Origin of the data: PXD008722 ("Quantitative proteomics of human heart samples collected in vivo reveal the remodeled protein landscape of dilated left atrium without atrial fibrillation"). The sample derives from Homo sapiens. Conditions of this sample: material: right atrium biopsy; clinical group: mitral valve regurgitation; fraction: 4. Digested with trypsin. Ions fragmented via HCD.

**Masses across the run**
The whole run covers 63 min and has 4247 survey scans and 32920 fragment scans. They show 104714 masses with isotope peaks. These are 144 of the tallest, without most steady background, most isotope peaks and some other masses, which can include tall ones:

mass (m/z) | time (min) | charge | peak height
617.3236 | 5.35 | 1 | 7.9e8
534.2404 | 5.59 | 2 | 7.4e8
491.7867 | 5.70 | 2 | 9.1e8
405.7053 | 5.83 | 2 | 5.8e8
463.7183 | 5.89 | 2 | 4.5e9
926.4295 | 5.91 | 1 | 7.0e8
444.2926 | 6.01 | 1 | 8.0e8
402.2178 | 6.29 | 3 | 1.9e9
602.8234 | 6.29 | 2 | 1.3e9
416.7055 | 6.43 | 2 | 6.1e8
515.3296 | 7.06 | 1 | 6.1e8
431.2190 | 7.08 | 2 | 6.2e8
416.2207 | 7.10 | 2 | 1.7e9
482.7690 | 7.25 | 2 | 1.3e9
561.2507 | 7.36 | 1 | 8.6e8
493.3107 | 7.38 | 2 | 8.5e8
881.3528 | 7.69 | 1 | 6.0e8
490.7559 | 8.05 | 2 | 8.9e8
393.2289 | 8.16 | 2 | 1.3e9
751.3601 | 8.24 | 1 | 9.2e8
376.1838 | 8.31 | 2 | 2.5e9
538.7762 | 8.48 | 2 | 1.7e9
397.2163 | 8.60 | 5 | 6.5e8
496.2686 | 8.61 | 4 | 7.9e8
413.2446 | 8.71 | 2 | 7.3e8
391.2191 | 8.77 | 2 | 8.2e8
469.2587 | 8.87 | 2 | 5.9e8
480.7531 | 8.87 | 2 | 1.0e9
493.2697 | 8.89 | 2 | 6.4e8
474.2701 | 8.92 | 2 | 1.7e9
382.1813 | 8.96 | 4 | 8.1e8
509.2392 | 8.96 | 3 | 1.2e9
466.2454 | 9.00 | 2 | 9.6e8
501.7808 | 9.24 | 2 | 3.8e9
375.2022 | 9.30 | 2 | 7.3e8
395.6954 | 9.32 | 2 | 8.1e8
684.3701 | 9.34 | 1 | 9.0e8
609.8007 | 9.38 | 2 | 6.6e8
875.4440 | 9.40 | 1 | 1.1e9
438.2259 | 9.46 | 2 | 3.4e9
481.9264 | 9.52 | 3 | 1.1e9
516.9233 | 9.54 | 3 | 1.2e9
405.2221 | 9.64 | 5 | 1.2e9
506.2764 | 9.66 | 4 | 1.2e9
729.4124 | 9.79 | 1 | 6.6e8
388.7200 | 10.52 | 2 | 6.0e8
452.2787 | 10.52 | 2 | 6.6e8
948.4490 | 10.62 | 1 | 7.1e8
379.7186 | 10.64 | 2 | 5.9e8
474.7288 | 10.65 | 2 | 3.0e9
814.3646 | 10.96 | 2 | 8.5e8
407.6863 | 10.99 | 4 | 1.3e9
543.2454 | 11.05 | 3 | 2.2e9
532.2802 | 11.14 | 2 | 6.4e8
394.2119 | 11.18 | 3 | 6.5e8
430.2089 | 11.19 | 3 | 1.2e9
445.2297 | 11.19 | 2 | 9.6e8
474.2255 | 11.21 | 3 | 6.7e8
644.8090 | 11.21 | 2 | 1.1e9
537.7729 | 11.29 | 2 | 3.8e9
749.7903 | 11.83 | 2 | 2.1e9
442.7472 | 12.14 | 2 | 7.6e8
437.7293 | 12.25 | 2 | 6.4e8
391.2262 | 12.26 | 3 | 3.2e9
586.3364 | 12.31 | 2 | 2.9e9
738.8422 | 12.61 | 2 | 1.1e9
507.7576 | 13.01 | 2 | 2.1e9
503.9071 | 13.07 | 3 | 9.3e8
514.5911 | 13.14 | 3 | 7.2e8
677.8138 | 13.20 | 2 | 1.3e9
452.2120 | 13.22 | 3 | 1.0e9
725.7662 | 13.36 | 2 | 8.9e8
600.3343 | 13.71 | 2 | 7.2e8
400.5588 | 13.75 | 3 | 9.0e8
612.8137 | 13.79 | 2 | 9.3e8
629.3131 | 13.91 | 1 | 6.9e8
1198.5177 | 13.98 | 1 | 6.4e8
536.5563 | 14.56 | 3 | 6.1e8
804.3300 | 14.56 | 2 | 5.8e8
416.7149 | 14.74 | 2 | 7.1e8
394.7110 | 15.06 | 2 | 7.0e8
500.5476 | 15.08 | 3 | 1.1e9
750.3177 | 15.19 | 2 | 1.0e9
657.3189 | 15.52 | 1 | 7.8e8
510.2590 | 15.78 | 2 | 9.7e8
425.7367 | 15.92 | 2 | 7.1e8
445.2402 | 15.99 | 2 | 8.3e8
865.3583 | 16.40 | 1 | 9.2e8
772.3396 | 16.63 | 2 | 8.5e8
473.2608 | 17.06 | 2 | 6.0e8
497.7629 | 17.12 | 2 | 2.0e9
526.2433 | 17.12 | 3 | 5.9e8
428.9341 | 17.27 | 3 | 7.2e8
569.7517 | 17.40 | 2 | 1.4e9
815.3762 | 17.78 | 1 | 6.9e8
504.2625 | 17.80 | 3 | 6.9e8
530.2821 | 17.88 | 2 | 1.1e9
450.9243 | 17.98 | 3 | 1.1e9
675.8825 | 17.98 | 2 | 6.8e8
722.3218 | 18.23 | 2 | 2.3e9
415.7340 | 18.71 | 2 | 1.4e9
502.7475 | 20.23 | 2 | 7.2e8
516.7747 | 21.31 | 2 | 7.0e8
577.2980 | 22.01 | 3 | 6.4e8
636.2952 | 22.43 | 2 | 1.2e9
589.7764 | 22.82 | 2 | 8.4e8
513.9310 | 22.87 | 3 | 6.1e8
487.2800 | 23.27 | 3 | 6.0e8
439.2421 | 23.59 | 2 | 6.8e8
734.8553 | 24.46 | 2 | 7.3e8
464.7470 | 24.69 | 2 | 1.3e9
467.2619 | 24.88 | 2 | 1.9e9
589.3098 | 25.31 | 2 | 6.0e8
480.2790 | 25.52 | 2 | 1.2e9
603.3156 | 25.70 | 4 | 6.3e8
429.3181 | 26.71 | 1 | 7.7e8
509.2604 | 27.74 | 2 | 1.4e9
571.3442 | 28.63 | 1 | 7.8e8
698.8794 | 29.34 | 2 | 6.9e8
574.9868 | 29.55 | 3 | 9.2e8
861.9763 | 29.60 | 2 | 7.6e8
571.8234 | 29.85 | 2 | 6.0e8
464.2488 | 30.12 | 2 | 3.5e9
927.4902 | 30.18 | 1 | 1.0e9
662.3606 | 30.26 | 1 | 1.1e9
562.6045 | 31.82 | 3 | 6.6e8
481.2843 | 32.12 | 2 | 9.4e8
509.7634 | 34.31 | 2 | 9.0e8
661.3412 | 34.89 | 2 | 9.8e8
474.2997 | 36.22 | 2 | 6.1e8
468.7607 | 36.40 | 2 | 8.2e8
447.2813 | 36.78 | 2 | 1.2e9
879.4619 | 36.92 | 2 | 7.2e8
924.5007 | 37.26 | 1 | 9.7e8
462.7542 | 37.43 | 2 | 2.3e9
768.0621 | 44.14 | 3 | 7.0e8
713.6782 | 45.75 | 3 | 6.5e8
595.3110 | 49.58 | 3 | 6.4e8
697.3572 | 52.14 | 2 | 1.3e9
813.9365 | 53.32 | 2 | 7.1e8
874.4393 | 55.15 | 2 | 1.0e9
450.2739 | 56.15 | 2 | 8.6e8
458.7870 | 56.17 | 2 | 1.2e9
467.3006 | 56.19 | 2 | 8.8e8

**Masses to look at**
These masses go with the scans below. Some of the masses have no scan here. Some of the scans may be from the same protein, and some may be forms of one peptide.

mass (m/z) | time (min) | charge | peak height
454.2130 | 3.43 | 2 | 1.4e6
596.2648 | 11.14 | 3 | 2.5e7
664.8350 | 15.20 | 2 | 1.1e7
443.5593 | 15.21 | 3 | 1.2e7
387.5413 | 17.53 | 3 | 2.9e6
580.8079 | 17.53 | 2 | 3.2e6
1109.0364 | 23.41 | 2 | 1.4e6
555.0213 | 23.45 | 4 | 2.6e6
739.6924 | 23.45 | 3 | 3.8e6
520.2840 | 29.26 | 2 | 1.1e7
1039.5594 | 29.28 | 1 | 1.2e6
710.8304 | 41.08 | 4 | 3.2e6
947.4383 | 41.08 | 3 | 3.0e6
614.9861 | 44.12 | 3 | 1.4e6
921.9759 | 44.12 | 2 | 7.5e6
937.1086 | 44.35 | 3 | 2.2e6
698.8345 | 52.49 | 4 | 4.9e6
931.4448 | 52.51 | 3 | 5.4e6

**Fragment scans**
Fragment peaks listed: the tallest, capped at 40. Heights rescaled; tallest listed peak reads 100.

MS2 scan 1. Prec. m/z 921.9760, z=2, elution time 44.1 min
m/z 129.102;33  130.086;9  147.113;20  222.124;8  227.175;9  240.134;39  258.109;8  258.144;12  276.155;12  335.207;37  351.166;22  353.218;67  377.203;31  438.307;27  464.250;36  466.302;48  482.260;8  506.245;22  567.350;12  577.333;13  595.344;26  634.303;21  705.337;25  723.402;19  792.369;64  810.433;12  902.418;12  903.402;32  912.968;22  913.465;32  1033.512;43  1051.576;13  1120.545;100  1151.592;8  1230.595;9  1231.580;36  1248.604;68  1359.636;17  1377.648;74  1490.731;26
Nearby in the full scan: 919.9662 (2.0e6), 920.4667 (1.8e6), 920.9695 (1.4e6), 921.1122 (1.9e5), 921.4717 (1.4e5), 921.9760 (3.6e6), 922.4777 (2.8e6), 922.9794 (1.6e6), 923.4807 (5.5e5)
Assignments: 147.113: y1, 276.155: y2, 377.203: y3, 506.245: y4, 634.303: y5, 705.337: y6, 792.369: y7, 1033.512: y9, 1120.545: y10, 1248.604: y11, 1377.648: y12, 1490.731: y13, 240.134: b2, 353.218: b3, 466.302: b4, 595.344: b5, 723.402: b6, 810.433: b7, 1051.576: b9, 129.102: y1-H2O, 130.086: y1-NH3, 258.144: y2-H2O, 902.418: y8-H2O, 903.402: y8-NH3, 1230.595: y11-H2O, 1231.580: y11-NH3, 1359.636: y12-H2O, 222.124: b2-H2O, 335.207: b3-H2O, 577.333: b5-H2O, 438.307: a4, 567.350: a5, 912.968: precursor-H2O++, 913.465: precursor-NH3++, 227.175: internal LL, 258.109: internal EQ
Interpretation: [Gln->pyro-Glu]-QKLLEQSIQSAQETEK [confident, 99%]

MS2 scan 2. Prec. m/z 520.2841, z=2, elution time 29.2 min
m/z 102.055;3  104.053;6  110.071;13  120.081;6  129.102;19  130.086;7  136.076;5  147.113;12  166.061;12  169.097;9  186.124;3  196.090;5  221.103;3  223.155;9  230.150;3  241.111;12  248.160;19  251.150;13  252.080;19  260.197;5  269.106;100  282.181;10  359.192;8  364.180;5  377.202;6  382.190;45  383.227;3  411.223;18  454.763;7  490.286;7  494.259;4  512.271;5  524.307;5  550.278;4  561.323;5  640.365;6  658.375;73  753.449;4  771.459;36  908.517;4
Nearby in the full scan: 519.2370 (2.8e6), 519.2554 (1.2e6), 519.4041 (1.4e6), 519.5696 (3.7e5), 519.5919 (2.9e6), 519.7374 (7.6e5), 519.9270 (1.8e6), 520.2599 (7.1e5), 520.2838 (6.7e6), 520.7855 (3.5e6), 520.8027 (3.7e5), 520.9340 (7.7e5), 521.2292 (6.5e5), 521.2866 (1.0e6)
Assignments: 147.113: y1, 248.160: y2, 377.202: y3, 490.286: y4, 561.323: y5, 658.375: y6, 771.459: y7, 908.517: y8, 454.763: y8++, 269.106: b2, 382.190: b3, 550.278: b5, 129.102: y1-H2O, 130.086: y1-NH3, 230.150: y2-H2O, 359.192: y3-H2O, 640.365: y6-H2O, 753.449: y7-H2O, 364.180: b3-H2O, 241.111: a2, 169.097: internal PA, 223.155: internal HL-CO, 251.150: internal HL, 282.181: internal LPA, 411.223: internal PALE, 512.271: internal PALET, 102.055: immonium E, 104.053: immonium M, 110.071: immonium H
Interpretation: MHLPALETK [confident, 99%]

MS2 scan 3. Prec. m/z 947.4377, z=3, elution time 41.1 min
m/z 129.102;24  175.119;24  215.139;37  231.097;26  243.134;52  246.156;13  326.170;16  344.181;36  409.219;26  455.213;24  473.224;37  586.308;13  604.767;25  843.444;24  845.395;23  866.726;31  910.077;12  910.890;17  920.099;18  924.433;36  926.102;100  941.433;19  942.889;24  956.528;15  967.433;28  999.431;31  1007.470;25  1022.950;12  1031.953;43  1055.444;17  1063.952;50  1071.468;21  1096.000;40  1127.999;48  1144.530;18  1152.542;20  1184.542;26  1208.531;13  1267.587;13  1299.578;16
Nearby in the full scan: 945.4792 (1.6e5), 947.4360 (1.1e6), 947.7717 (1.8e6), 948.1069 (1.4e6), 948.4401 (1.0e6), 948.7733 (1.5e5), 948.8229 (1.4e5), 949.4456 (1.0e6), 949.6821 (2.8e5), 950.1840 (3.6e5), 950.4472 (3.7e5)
Assignments: 175.119: y1, 246.156: y2, 409.219: y3, 924.433: y7, 1071.468: y8, 1208.531: y9, 604.767: y9++, 942.889: y14++, 999.431: y15++, 1063.952: y16++, 1127.999: y17++, 1184.542: y18++, 1299.578: y20++, 866.726: y20+++, 243.134: b2, 344.181: b3, 473.224: b4, 586.308: b5, 843.444: b7, 956.528: b8, 1007.470: y8-CH4SO, 1144.530: y9-CH4SO, 910.890: y14-CH4SO++, 967.433: y15-CH4SO++, 1031.953: y16-CH4SO++, 1055.444: y16-NH3++, 1096.000: y17-CH4SO++, 1152.542: y18-CH4SO++, 1267.587: y20-CH4SO++, 326.170: b3-H2O, 455.213: b4-H2O, 215.139: a2, 926.102: precursor-CH4SO+++, 941.433: precursor-H2O+++, 231.097: internal ET
Interpretation: LETELKELNTQW[Dioxidation]DHM[Oxidation]C[Carbamidomethyl]QQVYAR [fairly confident, 85%]

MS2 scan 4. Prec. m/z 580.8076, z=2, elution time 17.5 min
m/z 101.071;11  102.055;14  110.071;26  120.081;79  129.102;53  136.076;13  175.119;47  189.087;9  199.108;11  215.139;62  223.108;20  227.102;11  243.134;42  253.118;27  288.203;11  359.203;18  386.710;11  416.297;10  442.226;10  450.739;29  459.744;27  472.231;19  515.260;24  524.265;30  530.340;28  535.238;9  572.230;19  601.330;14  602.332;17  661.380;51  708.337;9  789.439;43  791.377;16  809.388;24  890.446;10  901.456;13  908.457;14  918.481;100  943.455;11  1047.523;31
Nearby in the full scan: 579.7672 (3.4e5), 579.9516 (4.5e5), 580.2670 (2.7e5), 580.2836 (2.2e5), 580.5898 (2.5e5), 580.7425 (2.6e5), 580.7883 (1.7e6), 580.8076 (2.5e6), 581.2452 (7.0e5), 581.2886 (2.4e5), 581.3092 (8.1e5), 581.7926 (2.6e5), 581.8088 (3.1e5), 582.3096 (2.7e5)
Assignments: 175.119: y1, 288.203: y2, 416.297: y3, 530.340: y4, 661.380: y5, 789.439: y6, 918.481: y7, 459.744: y7++, 1047.523: y8, 524.265: y8++, 243.134: b2, 386.710: y6-NH3++, 901.456: y7-NH3, 450.739: y7-H2O++, 515.260: y8-H2O++, 215.139: a2, 101.071: immonium Q, 102.055: immonium E
Interpretation: LEEQMNKLR [confident, 99%]

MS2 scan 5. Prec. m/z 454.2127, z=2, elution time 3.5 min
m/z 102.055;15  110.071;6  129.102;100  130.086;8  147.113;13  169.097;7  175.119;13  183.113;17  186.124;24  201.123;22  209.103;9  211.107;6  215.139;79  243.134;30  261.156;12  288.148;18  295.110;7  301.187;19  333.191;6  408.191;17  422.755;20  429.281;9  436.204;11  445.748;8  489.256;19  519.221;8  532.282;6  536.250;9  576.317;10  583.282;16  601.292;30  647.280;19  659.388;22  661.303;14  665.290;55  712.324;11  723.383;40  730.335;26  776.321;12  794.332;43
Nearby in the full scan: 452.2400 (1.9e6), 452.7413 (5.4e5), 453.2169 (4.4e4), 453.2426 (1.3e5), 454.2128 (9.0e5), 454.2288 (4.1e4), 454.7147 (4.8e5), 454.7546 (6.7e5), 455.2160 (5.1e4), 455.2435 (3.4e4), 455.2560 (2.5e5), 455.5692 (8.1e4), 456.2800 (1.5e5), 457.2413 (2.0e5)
Compared with scan 4, the neutral mass is about 253.19 Da lighter. Recurring here: scan 4's b2. Moved by the same mass: that scan's y5 to 408.191 (y3 here), y6 to 536.250 (y4 here), y7 to 665.290 (y5 here), y8 to 794.332 (y6 here).
Assignments: 147.113: y1, 261.156: y2, 408.191: y3, 536.250: y4, 665.290: y5, 794.332: y6, 243.134: b2, 129.102: y1-H2O, 130.086: y1-NH3, 519.221: y4-NH3, 601.292: y5-CH4SO, 730.335: y6-CH4SO, 776.321: y6-H2O, 215.139: a2, 102.055: immonium E
Interpretation: LEEQM[Oxidation]NK [confident, 99%]
Likely interfering peptide: GKFM[Oxidation]KPGK, 2+, precursor 454.75. Ions: 186.124: b2, 301.187: y3, 333.191: b3, 429.281: y4, 576.317: y5, 723.383: y6

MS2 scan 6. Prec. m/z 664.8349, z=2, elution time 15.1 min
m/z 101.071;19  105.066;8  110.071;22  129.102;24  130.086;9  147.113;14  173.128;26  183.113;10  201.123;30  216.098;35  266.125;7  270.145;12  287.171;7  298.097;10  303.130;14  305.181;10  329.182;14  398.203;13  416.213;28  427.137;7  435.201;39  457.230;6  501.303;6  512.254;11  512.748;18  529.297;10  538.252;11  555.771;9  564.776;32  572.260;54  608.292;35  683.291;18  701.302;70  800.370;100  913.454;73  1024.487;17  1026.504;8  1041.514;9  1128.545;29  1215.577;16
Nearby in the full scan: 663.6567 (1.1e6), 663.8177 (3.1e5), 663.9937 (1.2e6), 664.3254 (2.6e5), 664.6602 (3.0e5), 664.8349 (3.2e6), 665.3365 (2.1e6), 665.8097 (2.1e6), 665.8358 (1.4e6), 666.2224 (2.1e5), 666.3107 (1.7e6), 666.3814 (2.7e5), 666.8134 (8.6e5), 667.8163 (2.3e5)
Assignments: 147.113: y1, 435.201: y3, 572.260: y4, 701.302: y5, 800.370: y6, 913.454: y7, 457.230: y7++, 1041.514: y8, 1128.545: y9, 564.776: y9++, 1215.577: y10, 608.292: y10++, 201.123: b2, 416.213: b4, 529.297: b5, 129.102: y1-H2O, 130.086: y1-NH3, 683.291: y5-H2O, 1024.487: y8-NH3, 512.254: y8-H2O++, 512.748: y8-NH3++, 555.771: y9-H2O++, 183.113: b2-H2O, 270.145: b3-H2O, 398.203: b4-H2O, 173.128: a2, 501.303: a5, 216.098: internal SQ, 298.097: internal HC[Carbamidomethyl], 303.130: internal SSQ, 329.182: internal SQL, 427.137: internal EHC[Carbamidomethyl], 101.071: immonium Q, 110.071: immonium H
Interpretation: LSSQLVEHC[Carbamidomethyl]QK [confident, 99%]

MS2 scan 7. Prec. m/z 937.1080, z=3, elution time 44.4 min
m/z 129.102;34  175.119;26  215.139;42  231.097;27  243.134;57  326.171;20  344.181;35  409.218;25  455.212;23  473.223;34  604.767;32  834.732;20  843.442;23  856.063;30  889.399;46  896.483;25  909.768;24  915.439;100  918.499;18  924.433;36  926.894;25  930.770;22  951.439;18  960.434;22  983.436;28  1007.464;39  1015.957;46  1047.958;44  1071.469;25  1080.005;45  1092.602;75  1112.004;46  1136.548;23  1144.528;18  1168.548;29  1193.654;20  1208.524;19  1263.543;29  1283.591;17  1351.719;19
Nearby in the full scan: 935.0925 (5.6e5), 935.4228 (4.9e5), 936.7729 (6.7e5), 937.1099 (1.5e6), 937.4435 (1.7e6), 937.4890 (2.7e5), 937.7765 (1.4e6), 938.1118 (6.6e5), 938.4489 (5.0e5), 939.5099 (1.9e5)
Assignments: 175.119: y1, 409.218: y3, 924.433: y7, 1071.469: y8, 1208.524: y9, 604.767: y9++, 926.894: y14++, 983.436: y15++, 1047.958: y16++, 1112.004: y17++, 1168.548: y18++, 1283.591: y20++, 856.063: y20+++, 243.134: b2, 344.181: b3, 473.223: b4, 843.442: b7, 1007.464: y8-CH4SO, 1144.528: y9-CH4SO, 951.439: y15-CH4SO++, 1015.957: y16-CH4SO++, 1080.005: y17-CH4SO++, 1136.548: y18-CH4SO++, 326.171: b3-H2O, 455.212: b4-H2O, 215.139: a2, 915.439: precursor-CH4SO+++, 930.770: precursor-H2O+++, 231.097: internal ET
Interpretation: LETELKELNTQWDHM[Oxidation]C[Carbamidomethyl]QQVYAR as its M+1 isotope [confident, 99%]

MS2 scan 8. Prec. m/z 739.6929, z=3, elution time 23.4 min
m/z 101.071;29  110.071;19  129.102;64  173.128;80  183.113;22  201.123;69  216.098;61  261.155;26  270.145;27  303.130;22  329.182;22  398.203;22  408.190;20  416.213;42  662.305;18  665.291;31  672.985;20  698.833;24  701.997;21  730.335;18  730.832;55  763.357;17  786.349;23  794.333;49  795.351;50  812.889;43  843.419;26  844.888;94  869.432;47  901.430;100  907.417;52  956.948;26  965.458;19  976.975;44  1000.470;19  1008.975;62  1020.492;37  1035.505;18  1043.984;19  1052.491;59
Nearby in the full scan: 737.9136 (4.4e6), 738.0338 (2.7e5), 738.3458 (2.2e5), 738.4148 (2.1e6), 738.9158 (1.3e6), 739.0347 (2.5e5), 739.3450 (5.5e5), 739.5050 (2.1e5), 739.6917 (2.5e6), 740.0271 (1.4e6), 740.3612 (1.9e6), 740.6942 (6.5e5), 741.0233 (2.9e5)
Against scan 5, this peptide measures about 1309.65 Da heavier. Recurring here: that scan's y2, y3, y5 and y6.
Assignments: 261.155: y2, 408.190: y3, 665.291: y5, 794.333: y6, 907.417: y7, 1035.505: y8, 662.305: y10++, 730.832: y11++, 795.351: y12++, 844.888: y13++, 901.430: y14++, 965.458: y15++, 1008.975: y16++, 672.985: y16+++, 1052.491: y17++, 701.997: y17+++, 201.123: b2, 416.213: b4, 129.102: y1-H2O, 730.335: y6-CH4SO, 843.419: y7-CH4SO, 698.833: y11-CH4SO++, 763.357: y12-CH4SO++, 786.349: y12-H2O++, 812.889: y13-CH4SO++, 869.432: y14-CH4SO++, 956.948: y15-NH3++, 976.975: y16-CH4SO++, 1000.470: y16-NH3++, 1020.492: y17-CH4SO++, 1043.984: y17-NH3++, 183.113: b2-H2O, 270.145: b3-H2O, 398.203: b4-H2O, 173.128: a2, 216.098: internal SQ, 303.130: internal SSQ, 329.182: internal SQL, 101.071: immonium Q, 110.071: immonium H
Interpretation: LSSQLVEHC[Carbamidomethyl]QKLEEQM[Oxidation]NK [confident, 99%]

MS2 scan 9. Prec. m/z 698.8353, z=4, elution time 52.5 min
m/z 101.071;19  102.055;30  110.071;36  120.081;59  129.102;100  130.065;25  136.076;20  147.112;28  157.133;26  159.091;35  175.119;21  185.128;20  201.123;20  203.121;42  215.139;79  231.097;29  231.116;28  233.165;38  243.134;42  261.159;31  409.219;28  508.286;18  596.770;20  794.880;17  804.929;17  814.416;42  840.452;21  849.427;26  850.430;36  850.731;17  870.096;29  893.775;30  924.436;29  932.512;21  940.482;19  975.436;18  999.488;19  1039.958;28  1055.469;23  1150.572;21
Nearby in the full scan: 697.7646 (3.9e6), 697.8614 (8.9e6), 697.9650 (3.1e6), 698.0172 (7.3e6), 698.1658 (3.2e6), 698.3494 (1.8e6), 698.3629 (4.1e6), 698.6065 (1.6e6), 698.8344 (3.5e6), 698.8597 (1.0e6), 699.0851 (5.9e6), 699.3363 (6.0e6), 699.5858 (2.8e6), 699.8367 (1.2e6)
Relative to scan 3, this peptide measures about 47.98 Da lighter. Shared peaks include that scan's b2, y1, y3 and y7. Moved by the same mass, divided by the ion's charge: scan 3's y15++ to 975.436, y16++ to 1039.958, y20+++ to 850.731.
Assignments: 175.119: y1, 409.219: y3, 508.286: y4, 924.436: y7, 1055.469: y8, 596.770: y9++, 975.436: y15++, 1039.958: y16++, 850.731: y20+++, 243.134: b2, 215.139: a2, 101.071: immonium Q, 102.055: immonium E, 110.071: immonium H, 136.076: immonium Y, 159.091: immonium W
Interpretation: LETELKELNTQWDHMC[Carbamidomethyl]QQVYAR [fairly confident, 90%]

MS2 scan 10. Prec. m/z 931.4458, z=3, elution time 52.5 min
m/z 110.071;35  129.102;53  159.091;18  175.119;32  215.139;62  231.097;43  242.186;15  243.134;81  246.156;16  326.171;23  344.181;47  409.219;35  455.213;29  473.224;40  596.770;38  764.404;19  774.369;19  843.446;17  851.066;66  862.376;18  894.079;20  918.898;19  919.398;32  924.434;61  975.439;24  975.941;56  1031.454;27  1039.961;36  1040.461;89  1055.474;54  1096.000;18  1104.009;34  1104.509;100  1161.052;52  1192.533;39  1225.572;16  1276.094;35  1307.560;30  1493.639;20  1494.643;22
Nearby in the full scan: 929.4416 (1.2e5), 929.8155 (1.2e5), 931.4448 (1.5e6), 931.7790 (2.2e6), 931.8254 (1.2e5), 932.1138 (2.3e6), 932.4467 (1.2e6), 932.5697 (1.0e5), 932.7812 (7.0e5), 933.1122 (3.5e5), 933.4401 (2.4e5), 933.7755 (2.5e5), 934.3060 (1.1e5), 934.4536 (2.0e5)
Same neutral mass as scan 9, in a different charge state and at about the same time. Recurring here: that scan's b2, y1, y3, y7, y8, y9++, y15++ and y16++.
Assignments: 175.119: y1, 246.156: y2, 409.219: y3, 764.404: y6, 924.434: y7, 1055.474: y8, 1192.533: y9, 596.770: y9++, 1307.560: y10, 1493.639: y11, 918.898: y14++, 975.439: y15++, 1039.961: y16++, 1104.009: y17++, 243.134: b2, 344.181: b3, 473.224: b4, 843.446: b7, 1031.454: y16-NH3++, 326.171: b3-H2O, 455.213: b4-H2O, 215.139: a2, 231.097: internal ET, 242.186: internal LK, 110.071: immonium H, 159.091: immonium W, 919.398: y14++ iso1, 1494.643: y11 iso1
Interpretation: LETELKELNTQWDHMC[Carbamidomethyl]QQVYAR [confident, 99%]

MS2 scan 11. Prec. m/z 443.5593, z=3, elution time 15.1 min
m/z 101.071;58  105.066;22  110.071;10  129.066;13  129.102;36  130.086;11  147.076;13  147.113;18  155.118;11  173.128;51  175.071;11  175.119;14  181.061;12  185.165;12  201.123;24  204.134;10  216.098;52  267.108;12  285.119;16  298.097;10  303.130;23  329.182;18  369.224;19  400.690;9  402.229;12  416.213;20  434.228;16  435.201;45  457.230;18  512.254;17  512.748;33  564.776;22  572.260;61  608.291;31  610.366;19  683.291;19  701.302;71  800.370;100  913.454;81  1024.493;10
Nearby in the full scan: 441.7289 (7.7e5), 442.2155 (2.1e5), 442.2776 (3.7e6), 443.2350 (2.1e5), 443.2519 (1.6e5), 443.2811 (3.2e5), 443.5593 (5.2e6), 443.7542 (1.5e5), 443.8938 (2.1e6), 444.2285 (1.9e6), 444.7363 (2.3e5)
Same neutral mass as scan 6, in a different charge state and at about the same time. Recurring here: that scan's y3, y4, y5, y6, y7, y7++, y9++ and y10++.
Assignments: 147.113: y1, 435.201: y3, 572.260: y4, 701.302: y5, 800.370: y6, 400.690: y6++, 913.454: y7, 457.230: y7++, 564.776: y9++, 608.291: y10++, 201.123: b2, 416.213: b4, 129.102: y1-H2O, 130.086: y1-NH3, 683.291: y5-H2O, 1024.493: y8-NH3, 512.254: y8-H2O++, 512.748: y8-NH3++, 173.128: a2, 147.076: internal SS-CO, 175.071: internal SS, 216.098: internal SQ, 267.108: internal EH, 285.119: internal SSQ-H2O, 298.097: internal HC[Carbamidomethyl], 303.130: internal SSQ, 329.182: internal SQL, 101.071: immonium Q, 110.071: immonium H
Interpretation: LSSQLVEHC[Carbamidomethyl]QK [confident, 99%]

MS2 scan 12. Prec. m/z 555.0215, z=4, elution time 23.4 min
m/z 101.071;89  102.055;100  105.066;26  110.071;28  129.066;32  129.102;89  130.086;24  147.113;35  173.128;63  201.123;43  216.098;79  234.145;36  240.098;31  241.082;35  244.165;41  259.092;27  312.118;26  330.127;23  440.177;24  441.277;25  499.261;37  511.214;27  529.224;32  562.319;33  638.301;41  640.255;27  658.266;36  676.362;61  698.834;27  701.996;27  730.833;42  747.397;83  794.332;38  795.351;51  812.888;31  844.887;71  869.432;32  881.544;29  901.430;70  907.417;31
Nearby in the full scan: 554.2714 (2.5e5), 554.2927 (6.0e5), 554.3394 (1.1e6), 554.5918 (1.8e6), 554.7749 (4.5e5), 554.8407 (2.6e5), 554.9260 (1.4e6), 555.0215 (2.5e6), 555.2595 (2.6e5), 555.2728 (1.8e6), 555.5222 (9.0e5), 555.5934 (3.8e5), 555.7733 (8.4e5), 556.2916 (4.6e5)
Same neutral mass as scan 8, at another charge and at about the same time. Recurring here: scan 8's b2, y6, y7, y11++, y12++, y13++, y14++ and y17+++.
Assignments: 147.113: y1, 794.332: y6, 907.417: y7, 730.833: y11++, 795.351: y12++, 844.887: y13++, 901.430: y14++, 701.996: y17+++, 201.123: b2, 129.102: y1-H2O, 130.086: y1-NH3, 698.834: y11-CH4SO++, 812.888: y13-CH4SO++, 869.432: y14-CH4SO++, 173.128: a2, 101.071: immonium Q, 102.055: immonium E, 110.071: immonium H
Interpretation: LSSQLVEHC[Carbamidomethyl]QKLEEQM[Oxidation]NK [confident, 99%]
Likely interfering peptide: QAEEAEEQANTNLSK, 3+, precursor 554.59. Ions: 234.145: y2, 529.224: b5, 562.319: y5, 658.266: b6, 676.362: y6, 747.397: y7

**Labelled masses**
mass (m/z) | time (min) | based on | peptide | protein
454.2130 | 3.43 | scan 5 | LEEQM[Oxidation]NK | DMD
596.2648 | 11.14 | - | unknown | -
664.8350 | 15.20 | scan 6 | LSSQLVEHC[Carbamidomethyl]QK | DMD
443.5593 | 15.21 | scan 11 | LSSQLVEHC[Carbamidomethyl]QK | DMD
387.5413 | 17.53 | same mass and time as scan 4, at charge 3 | LEEQMNKLR | DMD
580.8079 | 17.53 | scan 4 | LEEQMNKLR | DMD
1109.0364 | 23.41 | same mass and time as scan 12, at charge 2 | LSSQLVEHC[Carbamidomethyl]QKLEEQM[Oxidation]NK | DMD
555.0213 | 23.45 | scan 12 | LSSQLVEHC[Carbamidomethyl]QKLEEQM[Oxidation]NK | DMD
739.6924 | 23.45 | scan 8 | LSSQLVEHC[Carbamidomethyl]QKLEEQM[Oxidation]NK | DMD
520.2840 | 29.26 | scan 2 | MHLPALETK | DMD
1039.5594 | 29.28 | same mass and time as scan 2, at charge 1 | MHLPALETK | DMD
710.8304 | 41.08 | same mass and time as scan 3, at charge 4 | LETELKELNTQW[Dioxidation]DHM[Oxidation]C[Carbamidomethyl]QQVYAR | DMD
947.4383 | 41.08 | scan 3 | LETELKELNTQW[Dioxidation]DHM[Oxidation]C[Carbamidomethyl]QQVYAR | DMD
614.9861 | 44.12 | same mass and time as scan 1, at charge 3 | [Gln->pyro-Glu]-QKLLEQSIQSAQETEK | DMD
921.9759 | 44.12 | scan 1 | [Gln->pyro-Glu]-QKLLEQSIQSAQETEK | DMD
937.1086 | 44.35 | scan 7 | LETELKELNTQWDHM[Oxidation]C[Carbamidomethyl]QQVYAR as its M+1 isotope | DMD
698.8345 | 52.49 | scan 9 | LETELKELNTQWDHMC[Carbamidomethyl]QQVYAR | DMD
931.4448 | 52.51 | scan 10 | LETELKELNTQWDHMC[Carbamidomethyl]QQVYAR | DMD

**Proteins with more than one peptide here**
- Scans 1, 2, 3, 4, 5, 6, 7, 8, 9, 10, 11 and 12: 7 peptides of Dystrophin (DMD, P11532). These scans cover residues 1032-1051, 1127-1148, 1362-1377 and 1483-1491 of its 3685 residues.